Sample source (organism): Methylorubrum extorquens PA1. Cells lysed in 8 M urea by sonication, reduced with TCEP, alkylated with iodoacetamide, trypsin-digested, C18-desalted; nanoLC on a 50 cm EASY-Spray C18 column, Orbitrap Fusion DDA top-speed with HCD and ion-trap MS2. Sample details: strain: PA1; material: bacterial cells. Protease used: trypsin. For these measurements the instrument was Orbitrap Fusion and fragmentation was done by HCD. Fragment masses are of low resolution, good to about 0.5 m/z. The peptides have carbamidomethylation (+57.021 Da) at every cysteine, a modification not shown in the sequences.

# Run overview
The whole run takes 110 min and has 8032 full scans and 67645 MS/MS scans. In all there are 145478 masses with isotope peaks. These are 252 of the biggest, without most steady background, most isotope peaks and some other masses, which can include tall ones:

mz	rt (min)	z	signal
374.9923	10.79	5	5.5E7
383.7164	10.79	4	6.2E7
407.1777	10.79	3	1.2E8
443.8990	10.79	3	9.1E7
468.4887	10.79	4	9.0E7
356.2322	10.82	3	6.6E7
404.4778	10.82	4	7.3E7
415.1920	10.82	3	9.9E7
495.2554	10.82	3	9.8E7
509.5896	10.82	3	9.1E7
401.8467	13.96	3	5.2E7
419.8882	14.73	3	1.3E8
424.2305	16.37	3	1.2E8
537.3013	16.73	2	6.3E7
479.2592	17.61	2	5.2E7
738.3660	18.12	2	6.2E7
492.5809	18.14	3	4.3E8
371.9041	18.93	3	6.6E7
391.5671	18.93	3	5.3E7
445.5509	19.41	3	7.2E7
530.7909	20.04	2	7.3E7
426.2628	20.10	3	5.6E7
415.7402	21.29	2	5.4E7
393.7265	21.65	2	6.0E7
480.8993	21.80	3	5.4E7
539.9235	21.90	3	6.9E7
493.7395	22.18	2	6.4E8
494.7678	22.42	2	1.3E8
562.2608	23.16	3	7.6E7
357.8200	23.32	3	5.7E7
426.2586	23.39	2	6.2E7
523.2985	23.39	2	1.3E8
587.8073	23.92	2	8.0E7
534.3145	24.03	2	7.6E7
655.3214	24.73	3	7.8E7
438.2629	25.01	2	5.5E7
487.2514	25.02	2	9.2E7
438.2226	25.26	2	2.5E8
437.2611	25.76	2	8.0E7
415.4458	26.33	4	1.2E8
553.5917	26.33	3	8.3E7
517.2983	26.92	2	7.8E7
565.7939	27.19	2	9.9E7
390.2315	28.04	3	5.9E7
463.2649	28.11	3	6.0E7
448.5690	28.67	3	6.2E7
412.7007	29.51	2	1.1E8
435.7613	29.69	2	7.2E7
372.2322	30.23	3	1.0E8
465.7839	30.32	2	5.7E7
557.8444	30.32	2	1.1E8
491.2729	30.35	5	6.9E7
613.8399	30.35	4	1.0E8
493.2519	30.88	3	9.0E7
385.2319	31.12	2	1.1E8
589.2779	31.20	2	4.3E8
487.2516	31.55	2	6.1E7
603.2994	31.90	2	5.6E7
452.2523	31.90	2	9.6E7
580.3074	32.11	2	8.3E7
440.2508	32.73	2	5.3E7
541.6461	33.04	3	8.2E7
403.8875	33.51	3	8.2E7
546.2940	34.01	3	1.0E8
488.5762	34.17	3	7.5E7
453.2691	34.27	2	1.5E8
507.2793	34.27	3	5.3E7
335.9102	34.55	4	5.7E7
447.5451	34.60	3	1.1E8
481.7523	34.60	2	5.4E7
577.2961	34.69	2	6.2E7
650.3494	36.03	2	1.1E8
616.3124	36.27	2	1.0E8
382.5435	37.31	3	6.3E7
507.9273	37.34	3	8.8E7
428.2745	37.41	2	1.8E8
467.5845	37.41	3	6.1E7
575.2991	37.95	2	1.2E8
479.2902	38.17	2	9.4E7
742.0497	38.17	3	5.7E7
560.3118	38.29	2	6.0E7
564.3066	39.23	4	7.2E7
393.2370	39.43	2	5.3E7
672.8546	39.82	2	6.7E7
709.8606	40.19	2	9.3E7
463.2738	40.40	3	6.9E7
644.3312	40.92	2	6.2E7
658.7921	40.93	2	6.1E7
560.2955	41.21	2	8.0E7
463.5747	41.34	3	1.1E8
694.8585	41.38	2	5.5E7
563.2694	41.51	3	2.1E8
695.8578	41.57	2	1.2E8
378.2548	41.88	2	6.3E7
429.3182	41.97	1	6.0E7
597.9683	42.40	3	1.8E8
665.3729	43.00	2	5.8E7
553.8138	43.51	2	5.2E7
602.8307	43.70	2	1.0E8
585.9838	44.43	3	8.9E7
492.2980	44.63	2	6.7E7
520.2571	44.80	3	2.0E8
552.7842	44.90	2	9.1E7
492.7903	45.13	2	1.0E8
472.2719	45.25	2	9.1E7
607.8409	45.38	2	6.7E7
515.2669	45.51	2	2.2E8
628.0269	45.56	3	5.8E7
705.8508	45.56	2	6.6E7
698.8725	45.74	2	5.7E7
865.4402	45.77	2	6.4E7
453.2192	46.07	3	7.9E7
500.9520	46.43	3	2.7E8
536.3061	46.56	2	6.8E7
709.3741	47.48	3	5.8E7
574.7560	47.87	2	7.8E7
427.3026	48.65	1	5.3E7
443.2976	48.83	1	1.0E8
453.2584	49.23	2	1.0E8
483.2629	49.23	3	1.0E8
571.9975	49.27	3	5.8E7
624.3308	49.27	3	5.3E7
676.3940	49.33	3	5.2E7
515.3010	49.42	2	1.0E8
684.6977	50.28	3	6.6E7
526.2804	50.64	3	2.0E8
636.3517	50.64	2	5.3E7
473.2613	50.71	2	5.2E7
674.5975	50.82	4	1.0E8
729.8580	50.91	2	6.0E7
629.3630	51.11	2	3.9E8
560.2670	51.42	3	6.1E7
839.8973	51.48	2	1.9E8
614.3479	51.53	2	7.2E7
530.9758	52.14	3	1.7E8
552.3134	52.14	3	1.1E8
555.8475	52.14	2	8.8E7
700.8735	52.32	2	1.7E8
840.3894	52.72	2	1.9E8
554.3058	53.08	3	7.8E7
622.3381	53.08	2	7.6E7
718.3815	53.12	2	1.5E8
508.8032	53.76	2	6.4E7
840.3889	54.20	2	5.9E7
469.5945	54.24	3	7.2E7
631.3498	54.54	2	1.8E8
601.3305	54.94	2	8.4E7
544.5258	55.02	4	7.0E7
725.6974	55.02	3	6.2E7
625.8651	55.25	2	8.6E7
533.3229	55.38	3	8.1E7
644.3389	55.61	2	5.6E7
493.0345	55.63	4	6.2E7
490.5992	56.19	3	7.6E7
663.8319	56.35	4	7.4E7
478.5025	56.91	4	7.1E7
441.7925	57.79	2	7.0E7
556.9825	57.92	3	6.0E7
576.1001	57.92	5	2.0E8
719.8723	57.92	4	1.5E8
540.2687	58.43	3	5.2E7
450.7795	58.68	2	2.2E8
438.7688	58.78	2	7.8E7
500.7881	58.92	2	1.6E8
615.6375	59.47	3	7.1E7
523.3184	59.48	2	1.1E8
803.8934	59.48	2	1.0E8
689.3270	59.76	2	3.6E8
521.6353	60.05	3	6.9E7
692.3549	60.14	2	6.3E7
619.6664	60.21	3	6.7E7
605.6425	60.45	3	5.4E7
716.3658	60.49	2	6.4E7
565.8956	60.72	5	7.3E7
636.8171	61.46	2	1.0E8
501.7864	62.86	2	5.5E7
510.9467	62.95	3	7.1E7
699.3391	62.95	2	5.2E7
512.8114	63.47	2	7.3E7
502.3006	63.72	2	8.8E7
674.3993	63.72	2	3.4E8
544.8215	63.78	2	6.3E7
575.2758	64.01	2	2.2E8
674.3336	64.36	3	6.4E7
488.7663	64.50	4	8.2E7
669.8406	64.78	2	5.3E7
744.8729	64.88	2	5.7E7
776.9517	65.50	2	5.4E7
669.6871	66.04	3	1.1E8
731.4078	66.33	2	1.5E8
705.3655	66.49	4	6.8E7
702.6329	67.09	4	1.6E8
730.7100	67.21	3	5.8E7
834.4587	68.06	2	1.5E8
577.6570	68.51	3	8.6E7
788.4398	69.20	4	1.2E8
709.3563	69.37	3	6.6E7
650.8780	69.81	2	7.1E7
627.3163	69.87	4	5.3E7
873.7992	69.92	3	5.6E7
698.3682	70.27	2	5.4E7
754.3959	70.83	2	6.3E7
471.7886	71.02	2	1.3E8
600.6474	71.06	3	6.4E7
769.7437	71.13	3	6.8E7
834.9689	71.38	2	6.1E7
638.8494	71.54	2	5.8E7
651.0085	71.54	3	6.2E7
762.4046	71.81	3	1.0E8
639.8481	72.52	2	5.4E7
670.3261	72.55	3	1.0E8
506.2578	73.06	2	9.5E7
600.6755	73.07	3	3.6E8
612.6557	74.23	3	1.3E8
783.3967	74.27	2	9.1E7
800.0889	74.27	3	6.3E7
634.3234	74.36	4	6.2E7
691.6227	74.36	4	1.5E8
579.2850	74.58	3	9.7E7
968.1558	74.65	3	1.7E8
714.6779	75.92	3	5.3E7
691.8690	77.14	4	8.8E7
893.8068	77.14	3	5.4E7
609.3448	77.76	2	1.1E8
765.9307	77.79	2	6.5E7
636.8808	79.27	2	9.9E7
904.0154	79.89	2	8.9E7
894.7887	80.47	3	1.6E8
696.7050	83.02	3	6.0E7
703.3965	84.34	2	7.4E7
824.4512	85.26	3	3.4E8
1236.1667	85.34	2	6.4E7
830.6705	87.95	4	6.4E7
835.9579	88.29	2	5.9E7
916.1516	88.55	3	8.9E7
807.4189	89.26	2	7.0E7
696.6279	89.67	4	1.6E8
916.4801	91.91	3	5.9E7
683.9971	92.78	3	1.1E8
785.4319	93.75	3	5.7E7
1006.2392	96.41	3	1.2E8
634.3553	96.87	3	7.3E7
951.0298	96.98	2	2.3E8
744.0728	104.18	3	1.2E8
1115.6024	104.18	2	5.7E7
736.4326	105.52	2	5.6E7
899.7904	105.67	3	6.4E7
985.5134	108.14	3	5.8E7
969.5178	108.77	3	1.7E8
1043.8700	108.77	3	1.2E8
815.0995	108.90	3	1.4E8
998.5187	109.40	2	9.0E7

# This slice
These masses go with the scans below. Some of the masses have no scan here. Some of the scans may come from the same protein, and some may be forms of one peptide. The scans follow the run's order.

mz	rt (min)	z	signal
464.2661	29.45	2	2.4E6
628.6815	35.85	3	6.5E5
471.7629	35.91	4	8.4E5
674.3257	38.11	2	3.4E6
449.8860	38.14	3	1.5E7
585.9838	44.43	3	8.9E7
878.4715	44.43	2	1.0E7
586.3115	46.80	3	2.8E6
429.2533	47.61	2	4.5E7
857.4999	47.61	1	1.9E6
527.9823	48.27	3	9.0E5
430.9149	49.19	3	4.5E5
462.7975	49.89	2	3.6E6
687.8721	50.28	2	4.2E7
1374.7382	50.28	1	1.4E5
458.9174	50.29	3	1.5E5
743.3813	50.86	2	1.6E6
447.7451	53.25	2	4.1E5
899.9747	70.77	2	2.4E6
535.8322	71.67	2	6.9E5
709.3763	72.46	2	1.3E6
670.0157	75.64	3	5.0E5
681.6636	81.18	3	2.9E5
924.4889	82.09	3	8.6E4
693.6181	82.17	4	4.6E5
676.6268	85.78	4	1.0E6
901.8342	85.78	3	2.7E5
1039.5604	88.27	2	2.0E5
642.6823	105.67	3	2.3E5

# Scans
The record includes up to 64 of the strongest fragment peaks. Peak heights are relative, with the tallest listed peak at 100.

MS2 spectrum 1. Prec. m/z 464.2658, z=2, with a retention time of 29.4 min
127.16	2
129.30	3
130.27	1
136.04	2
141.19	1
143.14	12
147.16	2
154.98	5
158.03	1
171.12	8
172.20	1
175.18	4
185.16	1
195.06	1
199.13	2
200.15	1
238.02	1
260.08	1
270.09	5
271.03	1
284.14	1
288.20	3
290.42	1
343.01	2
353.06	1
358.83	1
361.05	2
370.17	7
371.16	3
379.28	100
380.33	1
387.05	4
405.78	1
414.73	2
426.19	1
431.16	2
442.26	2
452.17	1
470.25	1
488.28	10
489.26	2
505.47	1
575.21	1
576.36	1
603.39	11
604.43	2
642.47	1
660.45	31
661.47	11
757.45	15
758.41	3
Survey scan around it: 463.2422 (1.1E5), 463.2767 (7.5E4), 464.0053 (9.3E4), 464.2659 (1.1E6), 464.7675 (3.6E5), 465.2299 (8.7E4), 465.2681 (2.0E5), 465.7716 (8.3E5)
Proposed sequence: VAPGDTVIR - 99%
Fragment annotation: 143.14 is a2, 171.12 is b2, 175.18 is y1, 288.20 is y2, 379.28 is y7^2, 414.73 is y8^2, 488.28 is y4, 489.26 is y4 isotope, 603.39 is y5, 604.43 is y5 isotope, 660.45 is y6, 661.47 is y6 isotope, 757.45 is y7, 758.41 is y7 isotope

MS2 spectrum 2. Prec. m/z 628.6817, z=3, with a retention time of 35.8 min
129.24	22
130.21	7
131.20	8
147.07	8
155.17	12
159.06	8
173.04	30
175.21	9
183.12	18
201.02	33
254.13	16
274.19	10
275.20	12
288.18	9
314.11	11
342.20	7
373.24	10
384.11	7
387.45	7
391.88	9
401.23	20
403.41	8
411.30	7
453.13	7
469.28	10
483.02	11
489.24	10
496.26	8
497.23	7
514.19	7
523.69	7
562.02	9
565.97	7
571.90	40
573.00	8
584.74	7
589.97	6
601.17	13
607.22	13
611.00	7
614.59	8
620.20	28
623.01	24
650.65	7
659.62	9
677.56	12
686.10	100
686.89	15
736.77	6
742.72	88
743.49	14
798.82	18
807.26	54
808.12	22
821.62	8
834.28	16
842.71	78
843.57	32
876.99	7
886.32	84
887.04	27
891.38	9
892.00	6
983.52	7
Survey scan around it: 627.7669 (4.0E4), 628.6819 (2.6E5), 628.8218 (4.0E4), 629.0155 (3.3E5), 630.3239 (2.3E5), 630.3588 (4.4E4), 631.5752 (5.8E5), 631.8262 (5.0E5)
Proposed sequence: LSAELLDAANNRGNAVKK - 90%
Fragment annotation: 147.07 is y1, 173.04 is a2, 183.12 is b2-H2O, 201.02 is b2, 254.13 is b3-H2O, 275.20 is y2, 373.24 is a4, 401.23 is b4, 496.26 is b5-H2O, 514.19 is b5, 571.90 is y11^2, 623.01 is precursor-H2O^3, 686.10 is y13^2, 742.72 is y14^2, 807.26 is y15^2, 842.71 is y16^2, 876.99 is y17-H2O^2, 886.32 is y8 or y17^2, 983.52 is y9-NH3

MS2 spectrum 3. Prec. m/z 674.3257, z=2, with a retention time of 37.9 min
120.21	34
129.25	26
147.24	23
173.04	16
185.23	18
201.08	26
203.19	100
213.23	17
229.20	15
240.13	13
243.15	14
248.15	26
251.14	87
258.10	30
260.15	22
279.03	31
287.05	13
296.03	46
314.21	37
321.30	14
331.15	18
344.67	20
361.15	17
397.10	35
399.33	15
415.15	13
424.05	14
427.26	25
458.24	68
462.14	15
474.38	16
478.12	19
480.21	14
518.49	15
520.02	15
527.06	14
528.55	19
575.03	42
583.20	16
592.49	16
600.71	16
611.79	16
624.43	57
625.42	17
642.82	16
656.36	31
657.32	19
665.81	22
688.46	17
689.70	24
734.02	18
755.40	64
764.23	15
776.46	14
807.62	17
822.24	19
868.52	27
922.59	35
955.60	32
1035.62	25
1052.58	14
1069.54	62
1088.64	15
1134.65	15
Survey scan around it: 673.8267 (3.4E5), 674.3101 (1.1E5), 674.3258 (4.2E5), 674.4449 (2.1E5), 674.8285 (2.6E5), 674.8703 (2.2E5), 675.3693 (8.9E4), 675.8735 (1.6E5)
Proposed sequence: FMNSIMYEGKK - 99%
Fragment annotation: 147.24 is y1, 251.14 is a2, 279.03 is b2, 314.21 is y3-H2O, 462.14 is b4-H2O, 480.21 is b4, 624.43 is y5, 625.42 is y5 isotope, 755.40 is y6, 868.52 is y7, 955.60 is y8, 1052.58 is y9-NH3, 1069.54 is y9

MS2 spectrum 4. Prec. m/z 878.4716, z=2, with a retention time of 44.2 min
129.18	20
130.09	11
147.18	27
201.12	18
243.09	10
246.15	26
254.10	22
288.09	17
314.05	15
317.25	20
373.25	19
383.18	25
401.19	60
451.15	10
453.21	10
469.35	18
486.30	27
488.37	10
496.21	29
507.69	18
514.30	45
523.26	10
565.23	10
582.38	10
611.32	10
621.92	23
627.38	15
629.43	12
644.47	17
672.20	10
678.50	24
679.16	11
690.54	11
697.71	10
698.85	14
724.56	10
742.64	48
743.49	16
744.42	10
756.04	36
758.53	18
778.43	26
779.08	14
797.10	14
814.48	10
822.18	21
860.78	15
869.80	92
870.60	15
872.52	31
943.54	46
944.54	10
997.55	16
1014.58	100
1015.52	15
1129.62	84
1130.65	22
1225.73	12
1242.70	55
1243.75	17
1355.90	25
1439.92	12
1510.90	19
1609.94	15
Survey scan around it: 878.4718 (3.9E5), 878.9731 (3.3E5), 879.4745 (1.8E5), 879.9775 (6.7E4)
Against scan 2, the neutral mass is about 128.09 Da lighter. Recurring here: that scan's b2, b4, b5 and y1. Shifted by that mass, divided by the ion's charge: scan 2's y13^2 to 621.92 (y12^2 here), y14^2 to 678.50 (y13^2 here), y16^2 to 778.43 (y15^2 here).
Proposed sequence: LSAELLDAANNRGNAVK - 99%
Fragment annotation: 129.18 is y1-H2O, 147.18 is y1, 201.12 is b2, 246.15 is y2, 254.10 is b3-H2O, 317.25 is y3, 373.25 is a4, 383.18 is b4-H2O, 401.19 is b4, 486.30 is a5, 488.37 is y5, 514.30 is b5, 565.23 is y11^2, 621.92 is y12^2, 627.38 is b6, 644.47 is y6, 678.50 is y13^2, 724.56 is b7-H2O, 742.64 is y14^2 or b7, 756.04 is b15^2, 758.53 is y7, 778.43 is y15^2, 822.18 is y16^2, 869.80 is precursor-H2O^2, 872.52 is y8, 943.54 is y9, 944.54 is y9 isotope, 997.55 is y10-NH3, 1014.58 is y10, 1015.52 is y10 isotope, 1129.62 is y11, 1130.65 is y11 isotope, 1242.70 is y12, 1243.75 is y12 isotope, 1355.90 is y13, 1510.90 is b15, 1609.94 is b16

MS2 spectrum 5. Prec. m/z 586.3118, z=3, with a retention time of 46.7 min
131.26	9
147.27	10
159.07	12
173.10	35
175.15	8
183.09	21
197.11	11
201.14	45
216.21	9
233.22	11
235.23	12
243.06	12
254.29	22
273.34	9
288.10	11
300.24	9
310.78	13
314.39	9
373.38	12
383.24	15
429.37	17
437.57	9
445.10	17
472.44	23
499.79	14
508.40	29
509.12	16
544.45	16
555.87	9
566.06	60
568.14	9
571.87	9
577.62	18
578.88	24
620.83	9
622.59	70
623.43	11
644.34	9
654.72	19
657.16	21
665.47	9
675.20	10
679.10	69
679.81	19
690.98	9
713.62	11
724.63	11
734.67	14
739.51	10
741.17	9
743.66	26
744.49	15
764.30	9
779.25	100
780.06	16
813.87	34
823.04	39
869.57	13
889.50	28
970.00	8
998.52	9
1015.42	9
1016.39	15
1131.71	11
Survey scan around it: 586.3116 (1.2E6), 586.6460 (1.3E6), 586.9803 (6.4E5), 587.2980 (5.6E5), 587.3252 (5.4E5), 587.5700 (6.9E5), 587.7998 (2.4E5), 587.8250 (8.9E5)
Compared with scan 4, this peptide measures about 0.98 Da heavier. Recurring here: scan 4's b2, y1 and y6.
Proposed sequence: LSAELLDAANN[Deamidated]RGNAVK - 55% / LSAELLDAAN[Deamidated]NRGNAVK - 30% / LSAELLDAANNRGN[Deamidated]AVK - 10%
Localization is not certain.
Fragment annotation (top candidate): 147.27 is y1, 173.10 is a2, 183.09 is b2-H2O, 201.14 is b2, 216.21 is y4^2, 300.24 is y3-NH3, 383.24 is b4-H2O, 437.57 is y8^2, 508.40 is y10^2, 566.06 is y11^2, 622.59 is y12^2, 644.34 is y6, 679.10 is y13^2, 743.66 is y14^2, 779.25 is y15^2, 998.52 is b10, 1015.42 is y10

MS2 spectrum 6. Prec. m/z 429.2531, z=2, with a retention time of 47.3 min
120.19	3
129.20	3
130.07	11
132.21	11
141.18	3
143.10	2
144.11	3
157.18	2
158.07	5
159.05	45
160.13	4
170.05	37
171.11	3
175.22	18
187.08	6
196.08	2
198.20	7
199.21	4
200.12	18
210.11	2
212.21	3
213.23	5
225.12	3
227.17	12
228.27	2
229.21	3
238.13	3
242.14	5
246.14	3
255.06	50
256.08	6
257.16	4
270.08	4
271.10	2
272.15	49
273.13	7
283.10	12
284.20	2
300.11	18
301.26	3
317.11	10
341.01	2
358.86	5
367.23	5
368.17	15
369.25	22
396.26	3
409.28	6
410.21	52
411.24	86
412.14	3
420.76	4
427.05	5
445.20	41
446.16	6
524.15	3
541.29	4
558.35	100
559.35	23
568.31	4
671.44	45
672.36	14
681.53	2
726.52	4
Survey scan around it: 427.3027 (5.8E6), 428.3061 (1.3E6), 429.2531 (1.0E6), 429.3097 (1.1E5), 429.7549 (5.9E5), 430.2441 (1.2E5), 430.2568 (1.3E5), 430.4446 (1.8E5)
Proposed sequence: WLIQAAR - 99%
Fragment annotation: 158.07 is y1-NH3, 175.22 is y1, 246.14 is y2, 272.15 is a2, 283.10 is b2-NH3, 300.11 is b2, 317.11 is y3, 445.20 is y4, 446.16 is y4 isotope, 558.35 is y5, 559.35 is y5 isotope, 671.44 is y6, 672.36 is y6 isotope

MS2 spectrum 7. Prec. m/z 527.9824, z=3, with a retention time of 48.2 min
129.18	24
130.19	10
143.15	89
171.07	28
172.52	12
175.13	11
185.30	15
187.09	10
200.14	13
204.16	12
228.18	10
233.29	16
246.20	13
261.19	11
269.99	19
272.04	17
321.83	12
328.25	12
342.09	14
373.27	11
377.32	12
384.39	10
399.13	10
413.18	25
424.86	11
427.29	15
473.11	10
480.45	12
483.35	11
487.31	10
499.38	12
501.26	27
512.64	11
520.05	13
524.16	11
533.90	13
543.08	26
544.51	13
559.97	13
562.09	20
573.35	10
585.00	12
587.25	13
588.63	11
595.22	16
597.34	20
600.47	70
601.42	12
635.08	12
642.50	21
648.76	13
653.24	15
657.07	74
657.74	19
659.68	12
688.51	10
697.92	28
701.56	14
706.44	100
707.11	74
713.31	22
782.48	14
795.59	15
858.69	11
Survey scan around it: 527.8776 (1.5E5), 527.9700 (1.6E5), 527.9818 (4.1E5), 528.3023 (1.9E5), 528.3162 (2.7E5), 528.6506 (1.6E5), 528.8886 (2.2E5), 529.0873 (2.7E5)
Proposed sequence: AVVLDLLNKDTRPK - 98%
Fragment annotation: 143.15 is a2, 171.07 is b2, 501.26 is y4, 543.08 is y9^2, 600.47 is y10^2, 657.07 is y11^2, 706.44 is y12^2

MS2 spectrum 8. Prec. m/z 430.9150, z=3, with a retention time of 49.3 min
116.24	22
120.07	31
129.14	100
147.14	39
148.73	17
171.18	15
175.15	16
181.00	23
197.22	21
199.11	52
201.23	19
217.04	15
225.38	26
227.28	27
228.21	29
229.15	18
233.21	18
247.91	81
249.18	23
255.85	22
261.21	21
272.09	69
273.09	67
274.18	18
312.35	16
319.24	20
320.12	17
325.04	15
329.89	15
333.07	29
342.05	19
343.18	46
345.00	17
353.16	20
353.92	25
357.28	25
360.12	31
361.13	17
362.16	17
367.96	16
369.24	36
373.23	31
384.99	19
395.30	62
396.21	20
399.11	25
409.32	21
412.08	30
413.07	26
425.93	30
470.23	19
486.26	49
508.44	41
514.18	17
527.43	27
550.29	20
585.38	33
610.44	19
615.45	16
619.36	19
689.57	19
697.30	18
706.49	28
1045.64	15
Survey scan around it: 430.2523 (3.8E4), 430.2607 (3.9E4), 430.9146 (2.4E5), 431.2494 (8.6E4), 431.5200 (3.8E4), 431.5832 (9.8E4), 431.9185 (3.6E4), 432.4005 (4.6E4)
Proposed sequence: VKELDPTIFTK - 99%
Fragment annotation: 120.07 is imm F, 129.14 is y1-H2O, 147.14 is y1, 228.21 is b2, 342.05 is b6^2, 353.92 is y6^2, 357.28 is b3, 395.30 is y3, 396.21 is y3 isotope, 508.44 is y4, 585.38 is b5, 706.49 is y6, 1045.64 is y9-H2O

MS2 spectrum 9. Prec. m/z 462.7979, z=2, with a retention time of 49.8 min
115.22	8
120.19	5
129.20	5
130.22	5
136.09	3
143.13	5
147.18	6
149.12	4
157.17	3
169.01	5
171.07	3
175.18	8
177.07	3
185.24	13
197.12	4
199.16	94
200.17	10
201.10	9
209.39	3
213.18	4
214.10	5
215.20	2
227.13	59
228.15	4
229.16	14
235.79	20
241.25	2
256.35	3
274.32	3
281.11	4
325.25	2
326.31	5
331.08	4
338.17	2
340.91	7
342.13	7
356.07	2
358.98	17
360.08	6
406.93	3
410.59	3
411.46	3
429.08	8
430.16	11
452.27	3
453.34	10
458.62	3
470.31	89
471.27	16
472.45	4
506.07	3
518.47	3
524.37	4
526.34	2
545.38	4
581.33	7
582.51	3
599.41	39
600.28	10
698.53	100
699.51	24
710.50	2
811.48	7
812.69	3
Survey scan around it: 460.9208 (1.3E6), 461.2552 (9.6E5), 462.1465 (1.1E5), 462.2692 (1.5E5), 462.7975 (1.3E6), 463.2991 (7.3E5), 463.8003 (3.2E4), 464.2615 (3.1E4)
Proposed sequence: LLVEPVVR - 99%
Fragment annotation: 157.17 is y1-H2O, 175.18 is y1, 199.16 is a2, 227.13 is b2, 235.79 is y4^2, 274.32 is y2, 326.31 is b3, 453.34 is y4-NH3, 470.31 is y4, 471.27 is y4 isotope, 524.37 is a5, 581.33 is y5-H2O, 582.51 is y5-H2O isotope, 599.41 is y5, 600.28 is y5 isotope, 698.53 is y6, 699.51 is y6 isotope, 811.48 is y7

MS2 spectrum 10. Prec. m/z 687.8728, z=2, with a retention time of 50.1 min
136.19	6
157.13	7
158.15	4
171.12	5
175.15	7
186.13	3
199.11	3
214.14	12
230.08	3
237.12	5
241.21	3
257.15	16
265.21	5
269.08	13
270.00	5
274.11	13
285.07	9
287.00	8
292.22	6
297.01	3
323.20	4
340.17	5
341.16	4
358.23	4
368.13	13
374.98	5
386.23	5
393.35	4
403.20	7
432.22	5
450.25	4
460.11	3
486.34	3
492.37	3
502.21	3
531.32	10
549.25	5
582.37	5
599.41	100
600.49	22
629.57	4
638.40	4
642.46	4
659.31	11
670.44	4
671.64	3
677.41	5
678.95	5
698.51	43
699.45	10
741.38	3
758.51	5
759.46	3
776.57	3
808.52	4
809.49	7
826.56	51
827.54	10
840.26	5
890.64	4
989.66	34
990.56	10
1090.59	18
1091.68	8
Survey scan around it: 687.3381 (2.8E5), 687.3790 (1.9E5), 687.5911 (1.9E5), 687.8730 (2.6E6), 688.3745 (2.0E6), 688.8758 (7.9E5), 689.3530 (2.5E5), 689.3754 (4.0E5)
Proposed sequence: VGGATYQVPVEVR - 99%
Fragment annotation: 136.19 is imm Y, 175.15 is y1, 186.13 is a3, 214.14 is b3, 257.15 is a4 or y2-NH3, 274.11 is y2, 285.07 is b4, 358.23 is a5, 368.13 is b5-H2O, 403.20 is y3, 502.21 is y4, 531.32 is b6-H2O, 549.25 is b6, 582.37 is y5-NH3, 599.41 is y5, 600.49 is y5 isotope, 638.40 is y12^2, 659.31 is b7-H2O, 677.41 is b7, 698.51 is y6, 699.45 is y6 isotope, 758.51 is b8-H2O, 776.57 is b8, 808.52 is y7-H2O, 809.49 is y7-NH3, 826.56 is y7, 827.54 is y7 isotope, 989.66 is y8, 990.56 is y8 isotope, 1090.59 is y9, 1091.68 is y9 isotope

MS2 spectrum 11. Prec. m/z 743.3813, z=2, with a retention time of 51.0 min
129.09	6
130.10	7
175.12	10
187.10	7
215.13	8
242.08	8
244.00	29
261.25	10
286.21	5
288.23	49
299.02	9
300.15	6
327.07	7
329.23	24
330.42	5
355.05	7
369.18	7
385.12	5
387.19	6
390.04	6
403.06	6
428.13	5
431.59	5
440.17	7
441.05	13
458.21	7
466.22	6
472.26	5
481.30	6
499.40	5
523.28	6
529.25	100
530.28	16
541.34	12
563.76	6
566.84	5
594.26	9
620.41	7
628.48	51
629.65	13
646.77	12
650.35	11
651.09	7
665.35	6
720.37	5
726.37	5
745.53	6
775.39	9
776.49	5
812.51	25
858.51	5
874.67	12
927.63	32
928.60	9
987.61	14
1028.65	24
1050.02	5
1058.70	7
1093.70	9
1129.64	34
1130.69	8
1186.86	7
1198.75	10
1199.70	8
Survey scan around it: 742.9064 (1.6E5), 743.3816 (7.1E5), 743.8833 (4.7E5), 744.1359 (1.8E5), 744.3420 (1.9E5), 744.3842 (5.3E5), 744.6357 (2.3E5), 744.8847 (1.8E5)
Proposed sequence: AGDITTDAIVPAGER - 99%
Fragment annotation: 129.09 is b2, 175.12 is y1, 244.00 is b3, 286.21 is y2-H2O, 329.23 is a4, 440.17 is b5-H2O, 458.21 is b5, 529.25 is y5, 530.28 is y5 isotope, 541.34 is b6-H2O, 628.48 is y6, 629.65 is y6 isotope, 745.53 is b8, 812.51 is y8, 858.51 is b9, 927.63 is y9, 928.60 is y9 isotope, 1028.65 is y10, 1129.64 is y11, 1130.69 is y11 isotope

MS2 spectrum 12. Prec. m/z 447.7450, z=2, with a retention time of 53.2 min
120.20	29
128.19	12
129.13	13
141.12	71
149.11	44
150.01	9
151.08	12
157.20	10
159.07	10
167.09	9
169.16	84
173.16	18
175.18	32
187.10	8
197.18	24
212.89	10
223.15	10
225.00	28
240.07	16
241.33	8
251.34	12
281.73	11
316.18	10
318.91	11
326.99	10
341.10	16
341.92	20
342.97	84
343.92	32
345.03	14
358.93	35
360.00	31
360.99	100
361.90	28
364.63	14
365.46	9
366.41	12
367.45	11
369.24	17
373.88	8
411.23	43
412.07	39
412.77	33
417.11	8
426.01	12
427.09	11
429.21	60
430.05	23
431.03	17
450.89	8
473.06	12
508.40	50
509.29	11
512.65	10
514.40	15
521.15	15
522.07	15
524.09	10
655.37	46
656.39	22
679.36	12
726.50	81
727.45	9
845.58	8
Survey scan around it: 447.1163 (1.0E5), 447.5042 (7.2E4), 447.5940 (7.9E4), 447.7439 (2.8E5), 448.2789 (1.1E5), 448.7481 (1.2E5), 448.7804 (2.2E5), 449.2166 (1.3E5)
Proposed sequence: APAFFSVR - 99%
Fragment annotation: 120.20 is imm F, 141.12 is a2, 151.08 is b2-H2O, 157.20 is y1-H2O, 169.16 is b2, 175.18 is y1, 240.07 is b3, 369.24 is b4-H2O, 508.40 is y4, 509.29 is y4 isotope, 655.37 is y5, 656.39 is y5 isotope, 726.50 is y6, 727.45 is y6 isotope

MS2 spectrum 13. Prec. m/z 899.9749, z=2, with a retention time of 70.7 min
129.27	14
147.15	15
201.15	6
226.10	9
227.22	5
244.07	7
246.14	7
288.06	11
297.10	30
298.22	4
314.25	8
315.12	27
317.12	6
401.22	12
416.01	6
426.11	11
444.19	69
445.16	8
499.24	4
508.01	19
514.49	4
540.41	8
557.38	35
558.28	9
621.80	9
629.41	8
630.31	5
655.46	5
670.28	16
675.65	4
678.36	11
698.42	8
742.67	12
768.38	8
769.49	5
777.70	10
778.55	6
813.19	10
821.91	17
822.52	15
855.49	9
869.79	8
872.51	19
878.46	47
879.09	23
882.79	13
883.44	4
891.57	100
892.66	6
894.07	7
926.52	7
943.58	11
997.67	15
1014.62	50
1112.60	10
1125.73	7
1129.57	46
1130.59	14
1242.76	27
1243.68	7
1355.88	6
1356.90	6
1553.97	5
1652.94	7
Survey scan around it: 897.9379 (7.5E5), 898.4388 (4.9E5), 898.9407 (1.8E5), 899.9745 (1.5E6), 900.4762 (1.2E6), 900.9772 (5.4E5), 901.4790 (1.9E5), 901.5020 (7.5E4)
Compared with scan 4, this peptide measures about 43.01 Da heavier. Recurring here: scan 4's y9, y10, y11, y12, y12^2, y13, y13^2 and y16^2. Shifted by that mass: that scan's b2 to 244.07, b4 to 444.19, b5 to 557.38, b6 to 670.28, b15 to 1553.97.
Proposed sequence: [Carbamyl]-LSAELLDAANNRGNAVK - 75% / another sequence or form - 25%
Fragment annotation: 129.27 is a1 or y1-H2O, 147.15 is y1, 226.10 is b2-H2O, 244.07 is b2, 246.14 is y2, 297.10 is b3-H2O, 315.12 is b3, 317.12 is y3, 426.11 is b4-H2O, 444.19 is b4, 445.16 is b4 isotope, 508.01 is y10^2, 557.38 is b5, 558.28 is b5 isotope, 621.80 is y12^2, 670.28 is b6, 678.36 is y13^2, 777.70 is b15^2, 813.19 is y16-H2O^2, 821.91 is y16^2, 855.49 is y8-NH3, 872.51 is y8, 926.52 is y9-NH3, 943.58 is y9, 997.67 is y10-NH3, 1014.62 is y10, 1112.60 is y11-NH3, 1129.57 is y11, 1130.59 is y11 isotope, 1242.76 is y12, 1243.68 is y12 isotope, 1355.88 is y13, 1356.90 is y13 isotope, 1553.97 is b15, 1652.94 is b16

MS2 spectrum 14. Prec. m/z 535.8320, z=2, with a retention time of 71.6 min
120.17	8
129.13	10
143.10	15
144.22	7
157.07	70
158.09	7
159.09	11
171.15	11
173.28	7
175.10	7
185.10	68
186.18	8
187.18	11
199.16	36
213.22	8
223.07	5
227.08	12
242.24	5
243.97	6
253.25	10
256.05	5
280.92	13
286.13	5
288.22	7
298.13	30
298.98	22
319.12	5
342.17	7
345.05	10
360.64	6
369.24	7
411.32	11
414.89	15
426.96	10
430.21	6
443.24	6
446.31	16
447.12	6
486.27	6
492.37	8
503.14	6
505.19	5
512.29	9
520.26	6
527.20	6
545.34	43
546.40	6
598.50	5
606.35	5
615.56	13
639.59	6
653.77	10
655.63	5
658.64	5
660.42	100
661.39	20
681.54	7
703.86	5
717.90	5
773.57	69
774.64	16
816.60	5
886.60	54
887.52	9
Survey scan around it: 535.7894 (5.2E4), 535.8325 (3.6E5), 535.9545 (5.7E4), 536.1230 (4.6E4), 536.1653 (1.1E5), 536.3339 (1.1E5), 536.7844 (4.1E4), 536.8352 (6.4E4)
Proposed sequence: AIILDVTGLR - 50% / ALILDVTGLR - 50%
The I/L forms fit the peaks equally well.
Fragment annotation (top candidate): 157.07 is a2, 175.10 is y1, 185.10 is b2, 288.22 is y2, 298.13 is b3, 411.32 is b4, 446.31 is y4, 447.12 is y4 isotope, 545.34 is y5, 546.40 is y5 isotope, 660.42 is y6, 661.39 is y6 isotope, 773.57 is y7, 774.64 is y7 isotope, 886.60 is y8, 887.52 is y8 isotope

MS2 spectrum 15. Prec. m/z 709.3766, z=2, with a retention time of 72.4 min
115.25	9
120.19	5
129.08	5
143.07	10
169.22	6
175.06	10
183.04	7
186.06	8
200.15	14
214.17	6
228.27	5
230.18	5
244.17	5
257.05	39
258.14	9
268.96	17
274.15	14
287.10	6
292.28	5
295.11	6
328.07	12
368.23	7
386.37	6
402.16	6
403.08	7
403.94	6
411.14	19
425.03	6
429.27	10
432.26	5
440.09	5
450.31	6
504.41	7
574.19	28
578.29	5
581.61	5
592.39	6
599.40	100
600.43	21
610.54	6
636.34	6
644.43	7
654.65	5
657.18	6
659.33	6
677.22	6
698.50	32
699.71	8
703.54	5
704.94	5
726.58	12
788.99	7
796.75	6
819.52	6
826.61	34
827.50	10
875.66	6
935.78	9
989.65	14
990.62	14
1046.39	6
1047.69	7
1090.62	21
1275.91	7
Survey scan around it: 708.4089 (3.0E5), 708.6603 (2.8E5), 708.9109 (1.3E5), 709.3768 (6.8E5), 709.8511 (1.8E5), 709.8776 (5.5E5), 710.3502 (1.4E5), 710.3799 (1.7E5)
Relative to scan 10, the neutral mass is about 43.01 Da heavier. Shared peaks include scan 10's y1, y2, y3, y5, y6, y7, y8 and y9. Shifted by that mass: that scan's b3 to 257.05, b4 to 328.07, b6 to 592.39, b8 to 819.52.
Proposed sequence: [Carbamyl]-VGGATYQVPVEVR - 90%
Fragment annotation: 115.25 is a1, 143.07 is b1, 175.06 is y1, 200.15 is b2, 257.05 is b3, 274.15 is y2, 328.07 is b4, 386.37 is y3-NH3, 403.08 is y3, 411.14 is b5-H2O, 429.27 is b5, 574.19 is b6-H2O, 592.39 is b6, 599.40 is y5, 600.43 is y5 isotope, 698.50 is y6, 819.52 is b8, 826.61 is y7, 827.50 is y7 isotope, 989.65 is y8, 1090.62 is y9, 1275.91 is y12

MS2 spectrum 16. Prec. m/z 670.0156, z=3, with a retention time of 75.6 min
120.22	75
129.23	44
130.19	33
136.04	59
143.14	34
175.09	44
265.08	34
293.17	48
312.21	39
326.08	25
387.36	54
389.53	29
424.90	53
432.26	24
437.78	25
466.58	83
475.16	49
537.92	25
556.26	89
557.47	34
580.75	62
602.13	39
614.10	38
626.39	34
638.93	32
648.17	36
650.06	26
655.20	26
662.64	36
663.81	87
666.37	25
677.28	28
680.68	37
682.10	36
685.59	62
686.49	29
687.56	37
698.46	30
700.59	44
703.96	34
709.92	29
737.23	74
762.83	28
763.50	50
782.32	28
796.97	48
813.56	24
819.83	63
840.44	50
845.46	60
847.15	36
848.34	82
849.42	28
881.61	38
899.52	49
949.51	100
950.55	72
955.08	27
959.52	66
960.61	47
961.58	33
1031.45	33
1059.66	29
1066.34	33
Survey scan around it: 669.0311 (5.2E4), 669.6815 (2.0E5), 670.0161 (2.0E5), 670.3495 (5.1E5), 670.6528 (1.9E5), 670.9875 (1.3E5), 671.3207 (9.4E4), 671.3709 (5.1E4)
Proposed sequence: none found

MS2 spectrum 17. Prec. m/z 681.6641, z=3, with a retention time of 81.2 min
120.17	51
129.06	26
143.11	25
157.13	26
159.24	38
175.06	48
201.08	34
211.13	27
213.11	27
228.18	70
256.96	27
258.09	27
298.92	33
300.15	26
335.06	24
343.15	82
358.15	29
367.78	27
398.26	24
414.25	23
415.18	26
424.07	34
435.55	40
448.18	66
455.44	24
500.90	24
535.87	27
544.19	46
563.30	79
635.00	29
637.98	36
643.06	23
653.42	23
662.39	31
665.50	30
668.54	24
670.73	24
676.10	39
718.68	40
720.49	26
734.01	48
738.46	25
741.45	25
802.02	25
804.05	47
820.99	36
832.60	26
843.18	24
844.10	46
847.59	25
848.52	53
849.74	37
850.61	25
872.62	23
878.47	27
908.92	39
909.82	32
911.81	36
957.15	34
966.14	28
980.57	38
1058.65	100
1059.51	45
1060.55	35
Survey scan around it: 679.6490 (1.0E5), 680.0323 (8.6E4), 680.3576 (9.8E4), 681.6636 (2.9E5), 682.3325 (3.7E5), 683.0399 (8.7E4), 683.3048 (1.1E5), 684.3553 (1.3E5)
Proposed sequence: LNDVGSDHFPIWVDLCR - 99%
Fragment annotation: 120.17 is imm F, 157.13 is y1-H2O, 159.24 is imm W, 175.06 is y1, 211.13 is b2-NH3, 228.18 is b2, 335.06 is y2, 343.15 is b3, 414.25 is a4, 448.18 is y3, 563.30 is y4, 662.39 is y5, 720.49 is y11-H2O^2, 848.52 is y6, 908.92 is y15^2, 1058.65 is y8, 1059.51 is y8 isotope

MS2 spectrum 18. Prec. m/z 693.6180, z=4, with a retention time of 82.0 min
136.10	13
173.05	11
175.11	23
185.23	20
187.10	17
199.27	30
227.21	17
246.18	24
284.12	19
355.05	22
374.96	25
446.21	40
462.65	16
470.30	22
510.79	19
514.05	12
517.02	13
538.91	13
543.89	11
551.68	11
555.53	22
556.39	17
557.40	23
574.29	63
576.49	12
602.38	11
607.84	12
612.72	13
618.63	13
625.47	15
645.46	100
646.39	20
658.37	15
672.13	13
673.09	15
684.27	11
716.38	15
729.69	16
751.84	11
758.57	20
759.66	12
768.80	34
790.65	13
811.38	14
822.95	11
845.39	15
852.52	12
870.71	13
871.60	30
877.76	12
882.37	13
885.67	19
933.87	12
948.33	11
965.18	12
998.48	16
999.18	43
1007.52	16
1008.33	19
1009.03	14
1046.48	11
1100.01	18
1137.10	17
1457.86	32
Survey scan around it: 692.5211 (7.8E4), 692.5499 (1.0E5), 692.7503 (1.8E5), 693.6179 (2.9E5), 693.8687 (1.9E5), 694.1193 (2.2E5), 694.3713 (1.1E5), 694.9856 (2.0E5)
Proposed sequence: LLQDLFGAHVHLLPGEADSLAQAEAR - 99%
Fragment annotation: 175.11 is y1, 199.27 is a2, 227.21 is b2, 246.18 is y2, 446.21 is y4, 470.30 is b4, 574.29 is y5, 645.46 is y6, 646.39 is y6 isotope, 673.09 is b12^2, 729.69 is b13^2, 758.57 is y7, 759.66 is y7 isotope, 845.39 is y8, 1007.52 is b19^2, 1457.86 is b13

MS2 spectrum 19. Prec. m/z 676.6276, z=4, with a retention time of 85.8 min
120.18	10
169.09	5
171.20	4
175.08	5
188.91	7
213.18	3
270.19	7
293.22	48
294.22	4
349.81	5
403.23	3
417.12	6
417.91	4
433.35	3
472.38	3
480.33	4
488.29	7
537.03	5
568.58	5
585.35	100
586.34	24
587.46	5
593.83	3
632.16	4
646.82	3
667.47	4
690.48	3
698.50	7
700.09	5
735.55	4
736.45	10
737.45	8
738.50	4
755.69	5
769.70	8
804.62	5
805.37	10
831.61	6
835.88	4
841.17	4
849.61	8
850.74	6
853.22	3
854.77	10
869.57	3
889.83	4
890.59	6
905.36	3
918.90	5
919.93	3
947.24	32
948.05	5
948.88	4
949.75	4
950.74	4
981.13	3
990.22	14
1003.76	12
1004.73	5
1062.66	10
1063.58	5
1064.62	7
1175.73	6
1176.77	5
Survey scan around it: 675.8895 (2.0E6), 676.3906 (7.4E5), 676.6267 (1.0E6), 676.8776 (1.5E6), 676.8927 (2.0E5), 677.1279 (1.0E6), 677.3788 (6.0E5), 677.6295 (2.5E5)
Proposed sequence: FGLDDAVLIKDNHVAVAGGIIPAIER - 99%
Fragment annotation: 120.18 is imm F, 175.08 is y1, 293.22 is y5^2, 417.12 is y3, 433.35 is b4, 488.29 is y4, 585.35 is y5, 586.34 is y5 isotope, 698.50 is y6, 769.70 is b14^2, 805.37 is b15^2, 831.61 is b8, 854.77 is b16^2, 947.24 is b19^2, 1003.76 is b20^2

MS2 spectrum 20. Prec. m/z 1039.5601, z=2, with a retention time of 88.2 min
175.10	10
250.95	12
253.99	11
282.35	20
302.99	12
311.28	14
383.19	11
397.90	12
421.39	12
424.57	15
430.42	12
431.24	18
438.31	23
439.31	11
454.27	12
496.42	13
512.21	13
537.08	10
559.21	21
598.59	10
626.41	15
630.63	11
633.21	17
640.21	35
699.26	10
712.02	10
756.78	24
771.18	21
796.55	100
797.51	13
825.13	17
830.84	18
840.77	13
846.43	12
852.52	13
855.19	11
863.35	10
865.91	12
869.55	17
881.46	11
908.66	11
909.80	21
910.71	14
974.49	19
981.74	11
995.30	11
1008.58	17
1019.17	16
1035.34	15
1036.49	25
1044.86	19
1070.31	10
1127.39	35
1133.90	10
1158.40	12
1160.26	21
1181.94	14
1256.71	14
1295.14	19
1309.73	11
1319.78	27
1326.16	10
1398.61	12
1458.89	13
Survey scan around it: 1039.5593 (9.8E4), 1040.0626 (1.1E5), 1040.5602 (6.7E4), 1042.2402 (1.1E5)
Proposed sequence: TASLTAVDPEALLPPGDAALR - 90%
Fragment annotation: 175.10 is y1, 430.42 is y4, 512.21 is y10^2, 626.41 is b7-H2O, 699.26 is y7, 796.55 is y8, 797.51 is y8 isotope, 909.80 is y9, 910.71 is y9 isotope, 1319.78 is y13, 1458.89 is b15-H2O

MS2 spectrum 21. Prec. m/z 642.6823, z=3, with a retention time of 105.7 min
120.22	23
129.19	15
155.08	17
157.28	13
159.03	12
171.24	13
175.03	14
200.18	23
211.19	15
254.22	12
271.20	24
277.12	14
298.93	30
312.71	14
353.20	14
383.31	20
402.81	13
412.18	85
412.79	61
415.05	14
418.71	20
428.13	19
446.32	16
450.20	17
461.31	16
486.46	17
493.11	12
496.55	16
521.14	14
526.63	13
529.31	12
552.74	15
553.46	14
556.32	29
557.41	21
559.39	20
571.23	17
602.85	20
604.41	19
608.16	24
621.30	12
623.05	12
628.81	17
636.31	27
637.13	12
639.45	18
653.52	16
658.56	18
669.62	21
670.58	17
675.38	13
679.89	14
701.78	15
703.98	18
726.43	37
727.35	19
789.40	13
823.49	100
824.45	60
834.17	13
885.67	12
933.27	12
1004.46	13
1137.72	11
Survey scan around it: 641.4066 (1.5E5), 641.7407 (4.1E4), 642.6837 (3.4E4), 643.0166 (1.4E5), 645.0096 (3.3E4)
Proposed sequence: GAAVLFVMTGGVPGLFAYR - 99%
Fragment annotation: 120.22 is imm F, 129.19 is b2, 175.03 is y1, 200.18 is b3, 412.18 is b5 or y7^2, 556.32 is y4, 559.39 is b6, 658.56 is b7, 726.43 is y6, 727.35 is y6 isotope, 789.40 is b8, 823.49 is y7, 824.45 is y7 isotope, 1137.72 is y11

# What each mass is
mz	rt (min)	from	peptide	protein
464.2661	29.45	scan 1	VAPGDTVIR	Probable nicotinate-nucleotide pyrophosphorylase [carboxylating] (A0AAX3WCG0)
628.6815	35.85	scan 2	LSAELLDAANNRGNAVKK	rpsG
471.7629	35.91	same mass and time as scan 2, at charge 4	LSAELLDAANNRGNAVKK	rpsG
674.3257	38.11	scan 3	FMNSIMYEGKK	rpsG
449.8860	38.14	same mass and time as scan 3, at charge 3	FMNSIMYEGKK	rpsG
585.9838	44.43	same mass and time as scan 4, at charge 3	LSAELLDAANNRGNAVK	rpsG
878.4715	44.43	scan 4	LSAELLDAANNRGNAVK	rpsG
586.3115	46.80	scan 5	LSAELLDAANN[Deamidated]RGNAVK (site uncertain)	rpsG
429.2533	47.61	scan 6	WLIQAAR	rpsG
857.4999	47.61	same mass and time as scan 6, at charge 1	WLIQAAR	rpsG
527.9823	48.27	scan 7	AVVLDLLNKDTRPK	lipA
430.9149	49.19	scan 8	VKELDPTIFTK	lipA
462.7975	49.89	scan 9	LLVEPVVR	Probable nicotinate-nucleotide pyrophosphorylase [carboxylating] (A0AAX3WCG0)
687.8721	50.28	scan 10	VGGATYQVPVEVR	rpsG
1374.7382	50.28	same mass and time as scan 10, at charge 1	VGGATYQVPVEVR	rpsG
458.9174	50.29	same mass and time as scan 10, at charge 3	VGGATYQVPVEVR	rpsG
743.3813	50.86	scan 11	AGDITTDAIVPAGER	Probable nicotinate-nucleotide pyrophosphorylase [carboxylating] (A0AAX3WCG0)
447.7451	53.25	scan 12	APAFFSVR	minC
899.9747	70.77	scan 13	[Carbamyl]-LSAELLDAANNRGNAVK (uncertain)	rpsG, if the peptide is right
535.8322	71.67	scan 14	AIILDVTGLR (I or L uncertain)	minC
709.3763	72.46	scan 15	[Carbamyl]-VGGATYQVPVEVR	rpsG
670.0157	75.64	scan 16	unknown	-
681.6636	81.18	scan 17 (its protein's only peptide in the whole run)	LNDVGSDHFPIWVDLCR	Endonuclease (A0A1S1P3G3) (rests on one peptide)
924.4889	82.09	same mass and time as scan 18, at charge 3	LLQDLFGAHVHLLPGEADSLAQAEAR	Pyridoxal-5'-phosphate-dependent protein beta subunit (B7L2J1)
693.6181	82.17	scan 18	LLQDLFGAHVHLLPGEADSLAQAEAR	Pyridoxal-5'-phosphate-dependent protein beta subunit (B7L2J1)
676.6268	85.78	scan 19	FGLDDAVLIKDNHVAVAGGIIPAIER	Probable nicotinate-nucleotide pyrophosphorylase [carboxylating] (A0AAX3WCG0)
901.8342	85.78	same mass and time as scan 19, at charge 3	FGLDDAVLIKDNHVAVAGGIIPAIER	Probable nicotinate-nucleotide pyrophosphorylase [carboxylating] (A0AAX3WCG0)
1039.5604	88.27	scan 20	TASLTAVDPEALLPPGDAALR	xerC
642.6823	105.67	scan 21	GAAVLFVMTGGVPGLFAYR	Pyridoxal-5'-phosphate-dependent protein beta subunit (B7L2J1)

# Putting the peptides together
- Scans 1, 9, 11 and 19: 4 peptides of Probable nicotinate-nucleotide pyrophosphorylase [carboxylating] (KEC54_14915, A0AAX3WCG0, Methylorubrum extorquens). These scans cover residues 12-19, 29-43, 85-93 and 165-190 of its 286 residues.
- Scans 2, 3, 4, 5, 6, 10 and 15: 5 peptides of Small ribosomal subunit protein uS7 (rpsG, A9W4P7, Methylorubrum extorquens). These scans cover residues 26-36, 80-92, 103-109 and 120-137 of its 156 residues. Scan 13 may belong here too.
- Scans 7 and 8: 2 peptides of Lipoyl synthase (lipA, A9W6I4, Methylorubrum extorquens). These scans cover residues 2-15 and 220-230 of its 339 residues.
- Scans 12 and 14: 2 peptides of Probable septum site-determining protein MinC (minC, A0A1S1P2R4, Methylorubrum extorquens). These scans cover residues 39-56 of its 243 residues.
- Scans 18 and 21: 2 peptides of Pyridoxal-5'-phosphate-dependent protein beta subunit (Mchl_2636, B7L2J1, Methylorubrum extorquens). These scans cover residues 119-144 and 314-332 of its 335 residues.